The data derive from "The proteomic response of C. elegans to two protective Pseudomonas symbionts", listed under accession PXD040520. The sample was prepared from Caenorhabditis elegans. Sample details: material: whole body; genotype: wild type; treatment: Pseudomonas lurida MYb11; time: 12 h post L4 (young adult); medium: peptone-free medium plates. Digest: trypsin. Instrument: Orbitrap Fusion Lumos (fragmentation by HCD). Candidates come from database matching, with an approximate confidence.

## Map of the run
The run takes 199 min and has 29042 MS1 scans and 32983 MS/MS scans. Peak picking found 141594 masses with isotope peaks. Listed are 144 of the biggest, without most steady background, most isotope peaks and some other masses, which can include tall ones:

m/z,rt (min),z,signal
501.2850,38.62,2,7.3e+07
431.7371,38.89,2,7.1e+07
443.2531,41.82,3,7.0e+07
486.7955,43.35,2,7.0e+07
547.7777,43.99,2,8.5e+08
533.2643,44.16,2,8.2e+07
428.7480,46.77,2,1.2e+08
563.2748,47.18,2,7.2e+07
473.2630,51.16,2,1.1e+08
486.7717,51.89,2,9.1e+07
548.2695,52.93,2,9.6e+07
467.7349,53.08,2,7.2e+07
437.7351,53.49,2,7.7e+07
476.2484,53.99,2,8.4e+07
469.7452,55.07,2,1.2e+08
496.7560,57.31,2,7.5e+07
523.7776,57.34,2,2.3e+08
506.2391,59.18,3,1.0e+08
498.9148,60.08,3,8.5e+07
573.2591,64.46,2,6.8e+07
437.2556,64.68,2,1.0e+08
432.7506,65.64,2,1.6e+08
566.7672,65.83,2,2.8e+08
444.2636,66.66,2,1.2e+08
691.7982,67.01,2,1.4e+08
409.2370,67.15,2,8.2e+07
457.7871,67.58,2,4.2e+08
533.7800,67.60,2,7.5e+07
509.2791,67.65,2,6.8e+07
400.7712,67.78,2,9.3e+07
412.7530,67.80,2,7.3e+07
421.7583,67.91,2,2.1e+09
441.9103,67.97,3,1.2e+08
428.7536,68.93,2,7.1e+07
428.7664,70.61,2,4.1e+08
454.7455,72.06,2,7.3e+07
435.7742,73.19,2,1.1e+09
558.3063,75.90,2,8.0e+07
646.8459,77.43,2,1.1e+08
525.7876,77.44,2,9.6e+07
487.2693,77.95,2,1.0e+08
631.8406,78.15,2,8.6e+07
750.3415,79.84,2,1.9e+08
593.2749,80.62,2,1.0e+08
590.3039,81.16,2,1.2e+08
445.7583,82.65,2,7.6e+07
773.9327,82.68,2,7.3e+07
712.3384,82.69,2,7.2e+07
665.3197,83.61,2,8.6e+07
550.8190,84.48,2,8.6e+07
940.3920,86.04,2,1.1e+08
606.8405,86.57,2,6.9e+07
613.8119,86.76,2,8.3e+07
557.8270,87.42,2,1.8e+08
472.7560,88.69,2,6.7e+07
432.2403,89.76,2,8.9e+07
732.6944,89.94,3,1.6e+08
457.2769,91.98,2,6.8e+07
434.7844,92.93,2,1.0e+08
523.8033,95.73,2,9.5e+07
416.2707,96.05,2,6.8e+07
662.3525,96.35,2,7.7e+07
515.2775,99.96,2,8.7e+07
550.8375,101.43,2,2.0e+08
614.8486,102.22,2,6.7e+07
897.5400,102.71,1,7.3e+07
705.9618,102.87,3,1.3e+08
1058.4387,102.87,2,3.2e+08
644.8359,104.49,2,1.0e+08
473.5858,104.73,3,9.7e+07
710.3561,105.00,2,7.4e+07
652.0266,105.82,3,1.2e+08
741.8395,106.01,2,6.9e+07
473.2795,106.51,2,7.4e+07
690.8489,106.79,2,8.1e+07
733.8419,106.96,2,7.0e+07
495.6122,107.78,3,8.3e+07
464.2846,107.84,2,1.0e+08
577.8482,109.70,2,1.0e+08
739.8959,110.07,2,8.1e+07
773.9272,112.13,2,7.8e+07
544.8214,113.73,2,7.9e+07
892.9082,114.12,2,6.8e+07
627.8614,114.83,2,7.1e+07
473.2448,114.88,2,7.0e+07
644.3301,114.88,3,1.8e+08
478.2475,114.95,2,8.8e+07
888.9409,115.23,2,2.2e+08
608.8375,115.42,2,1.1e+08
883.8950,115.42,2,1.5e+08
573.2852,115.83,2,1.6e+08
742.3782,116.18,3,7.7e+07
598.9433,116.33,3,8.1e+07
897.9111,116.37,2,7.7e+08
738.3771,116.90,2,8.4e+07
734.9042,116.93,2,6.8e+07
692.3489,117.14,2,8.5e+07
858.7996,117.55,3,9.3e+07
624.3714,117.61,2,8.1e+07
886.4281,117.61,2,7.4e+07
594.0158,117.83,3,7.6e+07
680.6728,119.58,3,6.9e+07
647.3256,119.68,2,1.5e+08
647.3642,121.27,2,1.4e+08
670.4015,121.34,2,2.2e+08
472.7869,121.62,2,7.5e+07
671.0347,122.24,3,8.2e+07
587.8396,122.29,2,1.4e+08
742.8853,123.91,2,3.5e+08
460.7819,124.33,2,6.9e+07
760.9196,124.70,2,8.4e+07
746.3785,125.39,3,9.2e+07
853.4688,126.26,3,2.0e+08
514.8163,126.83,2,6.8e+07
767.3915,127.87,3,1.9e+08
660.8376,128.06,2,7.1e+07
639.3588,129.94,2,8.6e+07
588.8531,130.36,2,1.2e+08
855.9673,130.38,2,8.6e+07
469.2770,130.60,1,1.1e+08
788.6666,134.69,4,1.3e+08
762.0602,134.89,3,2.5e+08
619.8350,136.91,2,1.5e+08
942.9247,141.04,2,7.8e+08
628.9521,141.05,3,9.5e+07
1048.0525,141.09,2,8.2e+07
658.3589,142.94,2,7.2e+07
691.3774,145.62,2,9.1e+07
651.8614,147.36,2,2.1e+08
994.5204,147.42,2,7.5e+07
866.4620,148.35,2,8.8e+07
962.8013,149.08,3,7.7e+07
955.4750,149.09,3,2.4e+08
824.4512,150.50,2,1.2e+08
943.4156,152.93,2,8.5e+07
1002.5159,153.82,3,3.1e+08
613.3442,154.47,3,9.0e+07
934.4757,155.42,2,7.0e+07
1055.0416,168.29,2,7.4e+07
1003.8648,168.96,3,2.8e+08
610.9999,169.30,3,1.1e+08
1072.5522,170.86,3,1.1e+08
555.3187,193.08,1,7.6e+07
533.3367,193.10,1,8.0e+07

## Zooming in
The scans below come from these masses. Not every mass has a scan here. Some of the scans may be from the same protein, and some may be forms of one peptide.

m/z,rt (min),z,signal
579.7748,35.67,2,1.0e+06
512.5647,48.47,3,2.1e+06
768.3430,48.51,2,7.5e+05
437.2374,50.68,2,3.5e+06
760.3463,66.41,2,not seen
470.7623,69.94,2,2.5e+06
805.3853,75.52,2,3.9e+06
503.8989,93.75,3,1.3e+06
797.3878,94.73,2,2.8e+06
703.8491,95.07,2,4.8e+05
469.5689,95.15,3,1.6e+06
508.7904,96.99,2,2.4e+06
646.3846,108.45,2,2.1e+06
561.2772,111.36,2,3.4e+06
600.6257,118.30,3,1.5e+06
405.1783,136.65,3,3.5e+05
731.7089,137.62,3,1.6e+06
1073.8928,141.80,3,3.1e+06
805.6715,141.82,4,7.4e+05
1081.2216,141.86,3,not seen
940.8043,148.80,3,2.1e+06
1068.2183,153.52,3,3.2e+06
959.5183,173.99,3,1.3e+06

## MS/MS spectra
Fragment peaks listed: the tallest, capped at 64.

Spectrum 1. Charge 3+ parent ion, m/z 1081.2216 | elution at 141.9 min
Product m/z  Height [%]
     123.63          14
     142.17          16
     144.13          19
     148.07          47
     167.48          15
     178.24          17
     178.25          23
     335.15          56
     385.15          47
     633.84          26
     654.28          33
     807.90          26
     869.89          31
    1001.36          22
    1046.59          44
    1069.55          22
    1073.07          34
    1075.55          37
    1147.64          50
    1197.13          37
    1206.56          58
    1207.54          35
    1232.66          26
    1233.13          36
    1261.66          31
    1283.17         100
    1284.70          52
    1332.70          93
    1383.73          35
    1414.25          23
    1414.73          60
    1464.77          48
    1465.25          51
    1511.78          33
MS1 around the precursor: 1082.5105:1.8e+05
Best match: no reliable match

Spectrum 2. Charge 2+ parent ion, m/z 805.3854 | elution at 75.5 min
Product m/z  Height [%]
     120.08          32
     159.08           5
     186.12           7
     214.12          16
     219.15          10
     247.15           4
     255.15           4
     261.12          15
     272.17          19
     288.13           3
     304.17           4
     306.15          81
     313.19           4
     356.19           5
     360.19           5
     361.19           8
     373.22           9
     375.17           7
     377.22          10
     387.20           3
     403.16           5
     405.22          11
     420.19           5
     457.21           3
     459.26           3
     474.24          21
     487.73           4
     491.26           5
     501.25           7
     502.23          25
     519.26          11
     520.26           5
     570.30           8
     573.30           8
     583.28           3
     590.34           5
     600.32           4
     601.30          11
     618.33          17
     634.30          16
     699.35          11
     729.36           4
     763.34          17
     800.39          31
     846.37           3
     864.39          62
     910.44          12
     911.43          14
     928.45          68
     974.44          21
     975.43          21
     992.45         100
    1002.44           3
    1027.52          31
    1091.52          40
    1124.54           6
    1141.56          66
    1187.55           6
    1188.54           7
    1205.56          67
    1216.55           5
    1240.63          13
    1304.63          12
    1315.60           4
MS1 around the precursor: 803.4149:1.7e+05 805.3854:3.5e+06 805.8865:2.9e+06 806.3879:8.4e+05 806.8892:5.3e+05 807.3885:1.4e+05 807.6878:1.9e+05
Best match: TGFVNVQTENM(+15.99)TPR
Confidence in the match: very high
Explained peaks:
y2: 272.17
y3: 373.22
y4: 520.26
y5: 634.30
y6: 763.34
y7: 864.39
y8: 992.45
y9: 1091.52
y10: 1205.56
y11: 1304.63
b2: 159.08
b3: 306.15
b4: 405.22
b5: 519.26
b6: 618.33
y2-NH3: 255.15
y3-NH3: 356.19
y5-CH4SO: 570.30
y6-CH4SO: 699.35
y7-CH4SO: 800.39
y8-CH4SO: 928.45
y8-H2O: 974.44
y8-NH3: 975.43
y8-H2O++: 487.73
y9-CH4SO: 1027.52
y10-CH4SO: 1141.56
y10-H2O: 1187.55
y10-NH3: 1188.54
y11-CH4SO: 1240.63
b3-H2O: 288.13
b4-H2O: 387.20
b5-H2O: 501.25
b5-NH3: 502.23
b6-H2O: 600.32
b6-NH3: 601.30
b7-NH3: 729.36
a4: 377.22
a5: 491.26
int VN-CO: 186.12
int VN: 214.12
int FV-CO: 219.15
int FV: 247.15
int GFV: 304.17
int VNV: 313.19
int FVN: 361.19
immonium F: 120.08

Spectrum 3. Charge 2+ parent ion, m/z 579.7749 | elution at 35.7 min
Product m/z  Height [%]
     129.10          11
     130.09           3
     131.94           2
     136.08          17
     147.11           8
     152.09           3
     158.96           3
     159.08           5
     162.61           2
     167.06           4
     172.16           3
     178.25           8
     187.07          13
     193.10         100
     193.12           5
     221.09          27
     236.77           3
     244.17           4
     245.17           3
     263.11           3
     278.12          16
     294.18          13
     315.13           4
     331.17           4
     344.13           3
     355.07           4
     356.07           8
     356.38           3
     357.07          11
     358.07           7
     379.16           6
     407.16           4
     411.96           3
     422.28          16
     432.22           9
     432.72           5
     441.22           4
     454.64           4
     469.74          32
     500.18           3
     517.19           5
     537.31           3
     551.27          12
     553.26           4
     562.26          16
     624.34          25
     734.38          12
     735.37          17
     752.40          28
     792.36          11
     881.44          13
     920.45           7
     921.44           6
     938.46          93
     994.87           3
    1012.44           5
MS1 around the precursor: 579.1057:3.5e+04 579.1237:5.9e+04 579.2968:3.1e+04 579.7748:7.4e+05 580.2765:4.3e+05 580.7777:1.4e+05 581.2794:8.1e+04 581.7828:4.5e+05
Best match: GYGEQSDKFK
Confidence in the match: very high
Explained peaks:
y1: 147.11
y2: 294.18
y3: 422.28
y4: 537.31
y5: 624.34
y6: 752.40
y7: 881.44
y8: 938.46
y8++: 469.74
y9++: 551.27
b2: 221.09
b3: 278.12
b4: 407.16
b9: 1012.44
y1-H2O: 129.10
y1-NH3: 130.09
y6-H2O: 734.38
y6-NH3: 735.37
y7-H2O++: 432.22
y8-H2O: 920.45
y8-NH3: 921.44
a2: 193.10
a4: 379.16
int GE-CO: 159.08
int GE: 187.07
int GEQ: 315.13
immonium Y: 136.08

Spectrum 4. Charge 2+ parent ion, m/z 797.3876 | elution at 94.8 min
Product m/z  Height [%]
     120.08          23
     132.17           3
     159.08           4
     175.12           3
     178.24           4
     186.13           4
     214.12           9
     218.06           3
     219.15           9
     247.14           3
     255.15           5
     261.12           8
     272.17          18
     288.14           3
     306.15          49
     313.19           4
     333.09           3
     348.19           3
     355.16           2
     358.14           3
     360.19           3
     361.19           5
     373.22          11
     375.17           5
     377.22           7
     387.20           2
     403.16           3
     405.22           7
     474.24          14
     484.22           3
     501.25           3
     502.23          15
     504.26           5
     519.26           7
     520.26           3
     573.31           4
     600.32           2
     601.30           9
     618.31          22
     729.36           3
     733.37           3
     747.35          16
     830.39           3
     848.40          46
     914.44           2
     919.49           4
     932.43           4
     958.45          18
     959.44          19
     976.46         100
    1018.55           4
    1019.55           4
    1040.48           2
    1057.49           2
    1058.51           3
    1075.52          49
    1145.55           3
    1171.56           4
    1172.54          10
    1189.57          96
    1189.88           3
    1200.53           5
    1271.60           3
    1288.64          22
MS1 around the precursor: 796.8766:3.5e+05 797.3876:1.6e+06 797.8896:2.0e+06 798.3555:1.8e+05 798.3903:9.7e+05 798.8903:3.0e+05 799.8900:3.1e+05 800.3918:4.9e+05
Compared with scan 2, the neutral mass is about 16.00 Da lighter. Shared peaks include scan 2's b2, b3, b4, b5, y2 and y3. Moved by the same mass: scan 2's y4 to 504.26, y6 to 747.35, y7 to 848.40, y8 to 976.46, y9 to 1075.52.
Best match: TGFVNVQTENMTPR
Confidence in the match: very high
Explained peaks:
y1: 175.12
y2: 272.17
y3: 373.22
y4: 504.26
y6: 747.35
y7: 848.40
y8: 976.46
y9: 1075.52
y10: 1189.57
y11: 1288.64
b2: 159.08
b3: 306.15
b4: 405.22
b5: 519.26
y2-NH3: 255.15
y9-NH3: 1058.51
y10-H2O: 1171.56
y10-NH3: 1172.54
b3-H2O: 288.14
b4-H2O: 387.20
b5-H2O: 501.25
b5-NH3: 502.23
b6-H2O: 600.32
b6-NH3: 601.30
b7-NH3: 729.36
a4: 377.22
int VN-CO: 186.13
int VN: 214.12
int FV-CO: 219.15
int FV: 247.14
int VNV: 313.19
int FVN: 361.19
immonium F: 120.08

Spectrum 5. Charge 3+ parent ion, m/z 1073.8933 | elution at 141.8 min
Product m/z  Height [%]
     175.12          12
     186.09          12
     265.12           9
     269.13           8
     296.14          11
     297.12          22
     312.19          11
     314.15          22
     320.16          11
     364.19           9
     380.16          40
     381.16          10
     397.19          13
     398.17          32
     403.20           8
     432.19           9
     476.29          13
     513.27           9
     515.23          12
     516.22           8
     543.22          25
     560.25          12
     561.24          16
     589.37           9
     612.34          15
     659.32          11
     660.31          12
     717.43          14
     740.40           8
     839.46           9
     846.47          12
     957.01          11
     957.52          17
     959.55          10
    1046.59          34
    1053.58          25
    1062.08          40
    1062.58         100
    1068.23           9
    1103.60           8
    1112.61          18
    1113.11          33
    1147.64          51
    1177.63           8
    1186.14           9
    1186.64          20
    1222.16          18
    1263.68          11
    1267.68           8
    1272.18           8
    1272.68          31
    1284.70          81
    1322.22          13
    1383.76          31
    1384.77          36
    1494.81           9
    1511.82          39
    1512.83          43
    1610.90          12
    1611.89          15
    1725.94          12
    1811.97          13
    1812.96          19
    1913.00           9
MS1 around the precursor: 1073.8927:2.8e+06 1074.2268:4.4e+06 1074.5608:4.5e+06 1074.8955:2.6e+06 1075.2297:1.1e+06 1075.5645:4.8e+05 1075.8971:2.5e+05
Best match: QGQTYVTAFTPLTSNVQVHTSLEQLSTIR
Confidence in the match: very high
Explained peaks:
y1: 175.12
y4: 476.29
y5: 589.37
y6: 717.43
y7: 846.47
y8: 959.55
y9: 1046.59
y10: 1147.64
y11: 1284.70
y12: 1383.76
y13: 1511.82
y14: 1610.90
y16: 1811.97
y17: 1913.00
y17++: 957.01
y19++: 1062.08
y20++: 1112.61
y21++: 1186.14
y23++: 1272.18
b2: 186.09
b3: 314.15
y11-NH3: 1267.68
y13-NH3: 1494.81
y19-NH3++: 1053.58
y20-H2O++: 1103.60
y21-NH3++: 1177.63
y23-NH3++: 1263.68
b3-H2O: 296.14
b3-NH3: 297.12
b4-H2O: 397.19
b4-NH3: 398.17
b5-H2O: 560.25
b5-NH3: 561.24
b6-H2O: 659.32
precursor-NH3+++: 1068.23
int TY: 265.12
int TPL: 312.19
int TAF: 320.16
int TYV: 364.19
int PLTSN: 513.27
int PLTSNV: 612.34
y17++ isotope: 957.52
y19++ isotope: 1062.58
y20++ isotope: 1113.11
y21++ isotope: 1186.64
y12 isotope: 1384.77
y13 isotope: 1512.83
y14 isotope: 1611.89
y16 isotope: 1812.96

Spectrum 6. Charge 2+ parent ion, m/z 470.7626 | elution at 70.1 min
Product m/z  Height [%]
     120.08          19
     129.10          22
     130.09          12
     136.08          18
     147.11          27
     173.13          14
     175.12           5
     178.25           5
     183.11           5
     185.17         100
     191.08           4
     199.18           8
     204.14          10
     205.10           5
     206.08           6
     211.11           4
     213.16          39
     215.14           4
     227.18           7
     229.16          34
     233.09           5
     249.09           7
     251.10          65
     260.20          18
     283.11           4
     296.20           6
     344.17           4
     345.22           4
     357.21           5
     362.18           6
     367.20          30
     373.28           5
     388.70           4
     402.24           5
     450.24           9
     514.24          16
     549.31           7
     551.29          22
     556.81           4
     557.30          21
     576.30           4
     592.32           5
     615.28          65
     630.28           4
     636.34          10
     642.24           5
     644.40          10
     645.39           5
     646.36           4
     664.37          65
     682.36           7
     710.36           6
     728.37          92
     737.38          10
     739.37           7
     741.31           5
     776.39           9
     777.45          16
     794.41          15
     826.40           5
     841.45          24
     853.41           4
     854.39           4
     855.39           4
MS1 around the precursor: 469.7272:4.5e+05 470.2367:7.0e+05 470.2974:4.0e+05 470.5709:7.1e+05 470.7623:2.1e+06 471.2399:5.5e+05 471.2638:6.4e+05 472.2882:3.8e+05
Best match: VLITM(+15.99)YGK
Confidence in the match: very high
Explained peaks:
y1: 147.11
y2: 204.14
y3: 367.20
y4: 514.24
y5: 615.28
y6: 728.37
y7: 841.45
b2: 213.16
b7: 794.41
y1-H2O: 129.10
y1-NH3: 130.09
y4-CH4SO: 450.24
y5-CH4SO: 551.29
y6-CH4SO: 664.37
y6-H2O: 710.36
y7-CH4SO: 777.45
a2: 185.17
int LI-CO: 199.18
int IT: 215.14
int LI: 227.18
int TM(+15.99): 249.09
int ITM(+15.99)-H2O: 344.17
int ITM(+15.99): 362.18
immonium Y: 136.08

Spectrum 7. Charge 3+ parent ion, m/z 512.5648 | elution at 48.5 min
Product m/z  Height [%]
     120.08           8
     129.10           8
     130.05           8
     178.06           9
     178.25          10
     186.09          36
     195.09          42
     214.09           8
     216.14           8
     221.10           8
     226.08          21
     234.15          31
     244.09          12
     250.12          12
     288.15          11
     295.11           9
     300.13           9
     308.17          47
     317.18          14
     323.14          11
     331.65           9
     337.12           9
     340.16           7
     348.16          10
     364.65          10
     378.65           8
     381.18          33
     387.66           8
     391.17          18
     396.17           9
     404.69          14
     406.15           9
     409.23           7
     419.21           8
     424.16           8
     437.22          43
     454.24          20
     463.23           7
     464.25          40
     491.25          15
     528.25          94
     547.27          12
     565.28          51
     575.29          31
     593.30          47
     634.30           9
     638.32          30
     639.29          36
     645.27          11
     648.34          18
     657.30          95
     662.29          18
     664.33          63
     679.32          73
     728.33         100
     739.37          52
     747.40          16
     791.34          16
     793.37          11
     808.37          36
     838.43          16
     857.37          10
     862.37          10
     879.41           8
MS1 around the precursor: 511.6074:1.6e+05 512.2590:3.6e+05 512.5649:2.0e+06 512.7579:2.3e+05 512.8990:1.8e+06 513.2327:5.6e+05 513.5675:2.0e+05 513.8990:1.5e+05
Best match: GHLEQNEAEFM(+15.99)SK
Confidence in the match: very high
Explained peaks:
y2: 234.15
y3: 381.18
y4: 528.25
y5: 657.30
y6: 728.33
b2: 195.09
b3: 308.17
b4: 437.22
b5: 565.28
b6: 679.32
b6++: 340.16
b7: 808.37
b7++: 404.69
b8: 879.41
y1-H2O: 129.10
y2-H2O: 216.14
y3-CH4SO: 317.18
y4-CH4SO: 464.25
y5-CH4SO: 593.30
y5-H2O: 639.29
y6-CH4SO: 664.33
y7-CH4SO: 793.37
b4-H2O: 419.21
b6-NH3: 662.29
b6-NH3++: 331.65
b7-NH3: 791.34
b7-NH3++: 396.17
b8-NH3: 862.37
int NE-H2O: 226.08
int NE: 244.09
int FM(+15.99): 295.11
int AEF: 348.16
int EFM(+15.99)-H2O: 406.15
int EFM(+15.99): 424.16
immonium F: 120.08

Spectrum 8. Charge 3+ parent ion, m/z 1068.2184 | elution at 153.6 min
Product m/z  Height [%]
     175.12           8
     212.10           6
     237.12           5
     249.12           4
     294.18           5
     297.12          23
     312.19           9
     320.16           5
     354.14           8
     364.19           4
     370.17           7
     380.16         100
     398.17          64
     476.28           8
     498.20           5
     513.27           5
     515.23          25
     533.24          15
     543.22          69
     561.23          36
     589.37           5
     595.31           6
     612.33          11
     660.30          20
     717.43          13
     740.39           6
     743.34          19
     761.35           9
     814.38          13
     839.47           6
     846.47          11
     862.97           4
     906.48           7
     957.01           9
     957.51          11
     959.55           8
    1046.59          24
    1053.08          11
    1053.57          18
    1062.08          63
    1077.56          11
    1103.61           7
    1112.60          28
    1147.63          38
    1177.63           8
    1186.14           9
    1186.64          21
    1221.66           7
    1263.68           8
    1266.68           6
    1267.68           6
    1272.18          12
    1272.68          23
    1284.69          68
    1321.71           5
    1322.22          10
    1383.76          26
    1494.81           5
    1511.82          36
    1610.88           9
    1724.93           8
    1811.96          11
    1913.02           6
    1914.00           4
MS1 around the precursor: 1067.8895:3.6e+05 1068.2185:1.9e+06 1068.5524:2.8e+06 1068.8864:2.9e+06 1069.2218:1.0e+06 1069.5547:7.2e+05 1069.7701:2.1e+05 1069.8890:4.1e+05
Against scan 5, this peptide measures about 17.02 Da lighter. Shared peaks include scan 5's y14, y16, y17, y17++, y19++, y20++, y21++ and y23++. Shifted by that mass: that scan's b3 to 297.12.
Best match: (-17.03)-QGQTYVTAFTPLTSNVQVHTSLEQLSTIR
Confidence in the match: very high
Explained peaks:
y1: 175.12
y4: 476.28
y5: 589.37
y6: 717.43
y7: 846.47
y8: 959.55
y9: 1046.59
y10: 1147.63
y11: 1284.69
y12: 1383.76
y13: 1511.82
y14: 1610.88
y15: 1724.93
y15++: 862.97
y16: 1811.96
y16++: 906.48
y17: 1913.02
y17++: 957.01
y19++: 1062.08
y20++: 1112.60
y21++: 1186.14
y22++: 1221.66
y23++: 1272.18
y24++: 1321.71
b3: 297.12
b4: 398.17
b5: 561.23
b6: 660.30
b7: 761.35
y11-H2O: 1266.68
y11-NH3: 1267.68
y19-H2O++: 1053.08
y19-NH3++: 1053.57
y20-H2O++: 1103.61
y21-NH3++: 1177.63
y23-NH3++: 1263.68
b4-H2O: 380.16
b5-H2O: 543.22
b7-H2O: 743.34
b8-H2O: 814.38
a4: 370.17
a5: 533.24
int FT: 249.12
int TPL-H2O: 294.18
int TPL: 312.19
int TAF: 320.16
int TYV: 364.19
int PLTSN: 513.27
int PLTSNV: 612.33
y17++ isotope: 957.51
y21++ isotope: 1186.64
y23++ isotope: 1272.68
y24++ isotope: 1322.22

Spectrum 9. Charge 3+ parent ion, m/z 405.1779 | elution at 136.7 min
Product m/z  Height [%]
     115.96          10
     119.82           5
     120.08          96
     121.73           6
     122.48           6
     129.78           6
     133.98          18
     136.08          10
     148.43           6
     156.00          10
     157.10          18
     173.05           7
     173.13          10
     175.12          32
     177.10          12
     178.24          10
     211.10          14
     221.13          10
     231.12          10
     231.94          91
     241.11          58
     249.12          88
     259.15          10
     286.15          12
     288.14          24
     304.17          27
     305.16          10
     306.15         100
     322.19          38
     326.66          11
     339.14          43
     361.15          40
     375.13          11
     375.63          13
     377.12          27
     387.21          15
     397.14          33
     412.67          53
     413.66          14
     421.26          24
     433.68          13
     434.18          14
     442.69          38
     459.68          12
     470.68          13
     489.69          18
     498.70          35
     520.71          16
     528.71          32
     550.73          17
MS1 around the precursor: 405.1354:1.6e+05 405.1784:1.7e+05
Best match: LTDYFDVFR, carrying a calcium ion in place of two protons (+37.947 Da) at an undetermined site
Confidence in the match: high
Explained peaks:
y1: 175.12
y2: 322.19
y3: 421.26
y5++: 361.15
y6++: 442.69
y8++: 550.73
y2-NH3: 305.16
y6-H2O++: 433.68
immonium F: 120.08
immonium Y: 136.08
y6-H2O++ isotope: 434.18

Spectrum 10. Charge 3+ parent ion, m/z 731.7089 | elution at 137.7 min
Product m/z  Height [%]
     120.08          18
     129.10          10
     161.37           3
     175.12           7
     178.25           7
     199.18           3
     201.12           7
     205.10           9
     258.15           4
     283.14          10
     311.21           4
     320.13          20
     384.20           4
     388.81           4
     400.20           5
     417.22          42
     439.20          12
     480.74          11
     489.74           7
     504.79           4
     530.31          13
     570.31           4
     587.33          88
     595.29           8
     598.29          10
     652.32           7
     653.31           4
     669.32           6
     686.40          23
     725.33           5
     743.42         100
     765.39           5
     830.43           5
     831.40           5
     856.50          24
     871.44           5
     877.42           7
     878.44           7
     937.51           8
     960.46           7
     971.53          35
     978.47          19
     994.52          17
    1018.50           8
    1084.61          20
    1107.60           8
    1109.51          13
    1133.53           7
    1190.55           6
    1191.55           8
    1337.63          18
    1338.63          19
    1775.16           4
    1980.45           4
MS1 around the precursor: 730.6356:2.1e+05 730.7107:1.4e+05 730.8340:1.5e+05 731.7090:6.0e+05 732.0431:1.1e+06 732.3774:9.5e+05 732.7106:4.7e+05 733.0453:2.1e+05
Best match: FGDFKPGQTMLDIGVGIGGGAR
Confidence in the match: very high
Explained peaks:
y1: 175.12
y5: 417.22
y6: 530.31
y7: 587.33
y8: 686.40
y9: 743.42
y10: 856.50
y11: 971.53
y12: 1084.61
y19++: 937.51
b2: 205.10
b3: 320.13
b5: 595.29
b8: 877.42
b9: 978.47
b9++: 489.74
b10: 1109.51
b12: 1337.63
b12++: 669.32
y5-NH3: 400.20
b9-H2O: 960.46
b9-H2O++: 480.74
int PGQ: 283.14
immonium F: 120.08
b12 isotope: 1338.63

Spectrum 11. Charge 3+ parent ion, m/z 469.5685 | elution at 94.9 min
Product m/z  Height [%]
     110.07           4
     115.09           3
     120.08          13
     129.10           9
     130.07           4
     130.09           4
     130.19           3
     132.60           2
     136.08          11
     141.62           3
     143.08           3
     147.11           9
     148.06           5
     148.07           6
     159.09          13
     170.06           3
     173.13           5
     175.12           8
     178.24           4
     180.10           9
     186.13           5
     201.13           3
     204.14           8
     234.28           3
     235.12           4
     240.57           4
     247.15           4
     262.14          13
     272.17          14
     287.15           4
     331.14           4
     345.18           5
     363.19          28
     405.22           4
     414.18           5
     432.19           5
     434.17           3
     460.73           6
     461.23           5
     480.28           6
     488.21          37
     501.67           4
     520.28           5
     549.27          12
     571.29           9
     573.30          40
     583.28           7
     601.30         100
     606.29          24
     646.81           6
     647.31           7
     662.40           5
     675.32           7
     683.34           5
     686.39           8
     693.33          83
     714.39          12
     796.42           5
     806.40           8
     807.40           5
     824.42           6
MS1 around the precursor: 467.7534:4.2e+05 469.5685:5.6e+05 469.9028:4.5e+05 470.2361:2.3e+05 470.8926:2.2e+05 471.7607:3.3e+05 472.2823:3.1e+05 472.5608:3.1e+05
Best match: ERDSLISGWTDK
Confidence in the match: very high
Explained peaks:
y1: 147.11
y2: 262.14
y3: 363.19
y4: 549.27
y5: 606.29
y6: 693.33
y7: 806.40
b4: 488.21
b5: 601.30
b6: 714.39
y1-H2O: 129.10
y1-NH3: 130.09
y3-H2O: 345.18
y6-H2O: 675.32
b5-H2O: 583.28
a5: 573.30
a6: 686.39
int SL-CO: 173.13
int SL: 201.13
int SGW: 331.14
int SGWT: 432.19
immonium W: 159.09

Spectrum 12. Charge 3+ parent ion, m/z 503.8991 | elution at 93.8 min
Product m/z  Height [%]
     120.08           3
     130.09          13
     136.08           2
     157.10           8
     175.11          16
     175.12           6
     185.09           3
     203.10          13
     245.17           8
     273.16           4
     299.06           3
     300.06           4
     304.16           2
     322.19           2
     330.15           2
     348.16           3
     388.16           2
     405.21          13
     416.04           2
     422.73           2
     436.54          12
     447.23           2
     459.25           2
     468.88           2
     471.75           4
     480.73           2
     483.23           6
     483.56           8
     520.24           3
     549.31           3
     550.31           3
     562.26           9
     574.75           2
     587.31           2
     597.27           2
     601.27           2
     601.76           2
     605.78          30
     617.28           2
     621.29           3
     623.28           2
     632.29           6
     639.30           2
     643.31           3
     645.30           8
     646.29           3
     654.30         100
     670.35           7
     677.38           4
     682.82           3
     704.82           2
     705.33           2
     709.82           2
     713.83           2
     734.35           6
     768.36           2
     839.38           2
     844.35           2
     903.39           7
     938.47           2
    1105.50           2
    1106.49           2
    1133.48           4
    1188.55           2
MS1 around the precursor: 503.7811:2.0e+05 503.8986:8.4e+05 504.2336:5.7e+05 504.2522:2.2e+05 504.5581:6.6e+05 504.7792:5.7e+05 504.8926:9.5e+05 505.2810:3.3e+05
Best match: unassigned

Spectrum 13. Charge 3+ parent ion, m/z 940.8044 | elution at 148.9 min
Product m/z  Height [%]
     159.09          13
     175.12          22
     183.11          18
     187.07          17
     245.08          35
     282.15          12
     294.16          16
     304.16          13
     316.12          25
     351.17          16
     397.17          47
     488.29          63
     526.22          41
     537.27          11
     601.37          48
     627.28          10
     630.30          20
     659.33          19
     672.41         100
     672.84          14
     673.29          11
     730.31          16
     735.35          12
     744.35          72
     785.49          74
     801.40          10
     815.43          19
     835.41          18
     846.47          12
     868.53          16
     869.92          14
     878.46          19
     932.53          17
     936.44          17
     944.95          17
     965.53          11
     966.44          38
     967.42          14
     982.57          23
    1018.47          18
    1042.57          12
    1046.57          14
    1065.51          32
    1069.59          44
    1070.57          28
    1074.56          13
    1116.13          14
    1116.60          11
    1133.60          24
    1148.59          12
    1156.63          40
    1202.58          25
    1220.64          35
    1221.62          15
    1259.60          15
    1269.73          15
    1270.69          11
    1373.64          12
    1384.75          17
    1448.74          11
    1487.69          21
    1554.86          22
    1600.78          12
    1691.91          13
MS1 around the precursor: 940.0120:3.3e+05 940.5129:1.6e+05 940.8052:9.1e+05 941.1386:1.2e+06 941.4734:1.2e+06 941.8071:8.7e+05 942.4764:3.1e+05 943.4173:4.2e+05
Best match: (-17.03)-QVADEFGVHVHGIDLSSNM(+15.99)LAIALER
Confidence in the match: very high
Explained peaks:
y1: 175.12
y2: 304.16
y4: 488.29
y5: 601.37
y6: 672.41
y7: 785.49
y8: 932.53
y9: 1046.57
y10: 1133.60
y11: 1220.64
y13: 1448.74
y16++: 878.46
y20++: 1074.56
b3: 282.15
b4: 397.17
b5: 526.22
b6: 673.29
b7: 730.31
b9: 966.44
b10: 1065.51
b11: 1202.58
b12: 1259.60
b12++: 630.30
b14: 1487.69
b14++: 744.35
b15: 1600.78
b18++: 944.95
b19++: 1018.47
y8-CH4SO: 868.53
y9-CH4SO: 982.57
y11-CH4SO: 1156.63
y13-CH4SO: 1384.75
y15-CH4SO: 1554.86
y16-CH4SO: 1691.91
y20-CH4SO++: 1042.57
b14-H2O++: 735.35
b16-H2O++: 835.41
b18-NH3++: 936.44
a2: 183.11
int AD: 187.07
int DE: 245.08
int GVH: 294.16
int ADE: 316.12

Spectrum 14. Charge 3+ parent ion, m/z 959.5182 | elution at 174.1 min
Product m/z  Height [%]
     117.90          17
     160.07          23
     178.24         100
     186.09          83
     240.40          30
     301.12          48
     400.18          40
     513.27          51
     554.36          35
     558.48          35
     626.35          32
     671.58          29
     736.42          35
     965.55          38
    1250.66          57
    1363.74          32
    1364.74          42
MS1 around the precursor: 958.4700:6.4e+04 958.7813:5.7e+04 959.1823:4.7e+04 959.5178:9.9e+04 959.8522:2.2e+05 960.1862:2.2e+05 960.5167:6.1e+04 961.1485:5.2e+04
Best match: NADVLIFNNALSQIITNADLLTDFLK
Confidence in the match: high
Explained peaks:
y6: 736.42
y11: 1250.66
y12: 1363.74
b2: 186.09
b3: 301.12
b4: 400.18
b5: 513.27
b6: 626.35
y12 isotope: 1364.74

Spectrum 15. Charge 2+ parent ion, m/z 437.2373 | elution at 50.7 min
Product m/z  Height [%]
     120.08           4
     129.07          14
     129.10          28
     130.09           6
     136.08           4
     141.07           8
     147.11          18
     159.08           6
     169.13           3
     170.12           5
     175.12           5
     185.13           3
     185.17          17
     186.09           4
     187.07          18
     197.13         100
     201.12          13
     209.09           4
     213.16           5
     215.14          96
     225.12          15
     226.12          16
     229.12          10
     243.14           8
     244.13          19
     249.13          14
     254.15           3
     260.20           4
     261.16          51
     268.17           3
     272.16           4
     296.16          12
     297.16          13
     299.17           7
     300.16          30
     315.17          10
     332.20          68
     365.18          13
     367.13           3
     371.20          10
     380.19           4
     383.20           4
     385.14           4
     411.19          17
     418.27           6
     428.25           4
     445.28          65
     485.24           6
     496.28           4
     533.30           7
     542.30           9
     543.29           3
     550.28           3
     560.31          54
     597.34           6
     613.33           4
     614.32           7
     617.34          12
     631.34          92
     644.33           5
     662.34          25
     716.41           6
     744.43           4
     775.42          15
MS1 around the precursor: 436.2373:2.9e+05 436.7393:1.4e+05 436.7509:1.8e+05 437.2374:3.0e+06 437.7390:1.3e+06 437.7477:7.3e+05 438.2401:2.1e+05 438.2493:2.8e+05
Best match: EIADIANK
Confidence in the match: very high
Explained peaks:
y1: 147.11
y2: 261.16
y3: 332.20
y4: 445.28
y5: 560.31
y6: 631.34
y7: 744.43
b2: 243.14
b6: 613.33
y1-H2O: 129.10
y1-NH3: 130.09
y2-NH3: 244.13
y3-NH3: 315.17
y4-NH3: 428.25
y5-H2O: 542.30
y5-NH3: 543.29
y6-NH3: 614.32
b2-H2O: 225.12
b3-H2O: 296.16
b4-H2O: 411.19
a2: 215.14
int AD-CO: 159.08
int IA: 185.13
int AN: 186.09
int AD: 187.07
int DI-CO: 201.12
int DI: 229.12
int IAN: 299.17
int IAD: 300.16
int ADIA: 371.20

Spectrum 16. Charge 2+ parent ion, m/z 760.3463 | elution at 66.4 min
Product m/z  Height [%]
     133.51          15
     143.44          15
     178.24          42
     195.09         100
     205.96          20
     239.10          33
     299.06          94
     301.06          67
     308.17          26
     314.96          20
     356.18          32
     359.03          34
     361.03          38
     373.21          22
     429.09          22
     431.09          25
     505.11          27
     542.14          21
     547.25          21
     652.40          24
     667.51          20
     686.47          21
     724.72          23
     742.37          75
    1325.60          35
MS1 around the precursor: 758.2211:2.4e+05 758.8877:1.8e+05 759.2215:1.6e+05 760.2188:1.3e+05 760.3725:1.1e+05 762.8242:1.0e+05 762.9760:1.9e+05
Best match: GHLEQNEAEFMSK
Confidence in the match: low
Explained peaks:
y11: 1325.60
b2: 195.09
b3: 308.17

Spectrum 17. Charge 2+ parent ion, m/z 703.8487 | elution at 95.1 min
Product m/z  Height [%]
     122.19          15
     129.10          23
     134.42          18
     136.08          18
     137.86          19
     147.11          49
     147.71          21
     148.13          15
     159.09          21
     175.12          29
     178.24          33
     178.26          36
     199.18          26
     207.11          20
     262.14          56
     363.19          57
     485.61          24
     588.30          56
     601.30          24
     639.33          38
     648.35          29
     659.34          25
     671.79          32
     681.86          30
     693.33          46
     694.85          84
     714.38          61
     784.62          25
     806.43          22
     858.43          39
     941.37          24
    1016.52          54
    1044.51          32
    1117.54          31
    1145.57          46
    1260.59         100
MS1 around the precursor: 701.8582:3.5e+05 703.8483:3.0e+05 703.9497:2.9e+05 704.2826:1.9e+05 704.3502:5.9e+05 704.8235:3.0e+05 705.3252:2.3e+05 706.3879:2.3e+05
Same neutral mass as scan 11, at another charge and at about the same time. Shared peaks include scan 11's b5, b6, y1, y2, y3 and y6.
Best match: ERDSLISGWTDK
Confidence in the match: very high
Explained peaks:
y1: 147.11
y2: 262.14
y3: 363.19
y6: 693.33
y11++: 639.33
b5: 601.30
b6: 714.38
b8: 858.43
b9: 1044.51
b10: 1145.57
b11: 1260.59
y1-H2O: 129.10
a9: 1016.52
precursor-H2O++: 694.85
immonium W: 159.09

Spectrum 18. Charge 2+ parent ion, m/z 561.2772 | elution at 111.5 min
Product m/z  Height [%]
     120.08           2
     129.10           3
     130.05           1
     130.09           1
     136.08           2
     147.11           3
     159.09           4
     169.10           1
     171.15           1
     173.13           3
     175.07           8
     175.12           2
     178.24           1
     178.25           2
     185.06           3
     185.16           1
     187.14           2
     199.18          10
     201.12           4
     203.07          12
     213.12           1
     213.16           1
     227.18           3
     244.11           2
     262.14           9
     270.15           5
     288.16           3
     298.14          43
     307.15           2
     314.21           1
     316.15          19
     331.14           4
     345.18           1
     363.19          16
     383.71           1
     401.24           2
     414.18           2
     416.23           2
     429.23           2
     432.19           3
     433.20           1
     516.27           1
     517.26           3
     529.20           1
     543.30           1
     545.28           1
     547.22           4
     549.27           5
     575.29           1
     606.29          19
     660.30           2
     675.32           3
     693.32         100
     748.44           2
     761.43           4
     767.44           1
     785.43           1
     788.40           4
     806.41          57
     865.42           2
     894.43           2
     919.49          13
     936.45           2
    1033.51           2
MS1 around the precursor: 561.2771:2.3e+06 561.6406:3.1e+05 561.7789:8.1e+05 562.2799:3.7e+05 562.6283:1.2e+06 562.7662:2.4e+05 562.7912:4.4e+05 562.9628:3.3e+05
Compared with scan 17, this peptide measures about 285.14 Da lighter. Recurring here: scan 17's y1, y2, y3 and y6. Shifted by that mass: scan 17's b5 to 316.15 (b3 here), b6 to 429.23 (b4 here).
Best match: DSLISGWTDK
Confidence in the match: very high
Explained peaks:
y1: 147.11
y2: 262.14
y3: 363.19
y4: 549.27
y5: 606.29
y6: 693.32
y7: 806.41
y8: 919.49
b2: 203.07
b3: 316.15
b4: 429.23
b5: 516.27
y1-H2O: 129.10
y1-NH3: 130.09
y3-H2O: 345.18
y6-H2O: 675.32
y7-H2O: 788.40
b2-H2O: 185.06
b3-H2O: 298.14
a2: 175.07
a3: 288.16
a4: 401.24
int SL-CO: 173.13
int LI-CO: 199.18
int SL: 201.12
int LI: 227.18
int GW: 244.11
int SLI: 314.21
int SGW: 331.14
int SGWT: 432.19
immonium W: 159.09

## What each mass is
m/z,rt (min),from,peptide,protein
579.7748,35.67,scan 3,GYGEQSDKFK,pmt-2
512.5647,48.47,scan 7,GHLEQNEAEFM(+15.99)SK,pmt-2
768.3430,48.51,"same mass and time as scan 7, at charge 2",GHLEQNEAEFM(+15.99)SK,pmt-2
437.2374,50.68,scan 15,EIADIANK,pmt-2
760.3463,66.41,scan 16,GHLEQNEAEFMSK (uncertain),"pmt-2, if the peptide is right"
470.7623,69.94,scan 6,VLITM(+15.99)YGK,pmt-2
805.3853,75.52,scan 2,TGFVNVQTENM(+15.99)TPR,pmt-2
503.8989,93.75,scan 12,no label,-
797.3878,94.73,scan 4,TGFVNVQTENMTPR,pmt-2
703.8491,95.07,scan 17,ERDSLISGWTDK,pmt-2
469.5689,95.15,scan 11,ERDSLISGWTDK,pmt-2
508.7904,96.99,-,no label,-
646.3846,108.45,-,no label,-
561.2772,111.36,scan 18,DSLISGWTDK,pmt-2
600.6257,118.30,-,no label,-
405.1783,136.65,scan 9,"LTDYFDVFR plus a calcium ion in place of two protons (+37.947 Da), site not determined",pmt-2
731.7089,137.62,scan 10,FGDFKPGQTMLDIGVGIGGGAR,pmt-2
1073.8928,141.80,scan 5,QGQTYVTAFTPLTSNVQVHTSLEQLSTIR,pmt-2
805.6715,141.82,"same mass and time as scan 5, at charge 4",QGQTYVTAFTPLTSNVQVHTSLEQLSTIR,pmt-2
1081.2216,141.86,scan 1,no label,-
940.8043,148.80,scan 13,(-17.03)-QVADEFGVHVHGIDLSSNM(+15.99)LAIALER,pmt-2
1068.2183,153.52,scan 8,(-17.03)-QGQTYVTAFTPLTSNVQVHTSLEQLSTIR,pmt-2
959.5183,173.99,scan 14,NADVLIFNNALSQIITNADLLTDFLK,pmt-2

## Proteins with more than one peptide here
- Scans 2, 3, 4, 5, 6, 7, 8, 9, 10, 11, 13, 14, 15, 17 and 18: 12 peptides of Phosphoethanolamine N-methyltransferase 2 (pmt-2, Q22993). These scans cover residues 35-89, 119-127, 219-266, 324-341, 356-377, 387-399 and 404-415 of its 437 residues. Scan 16 may belong here too.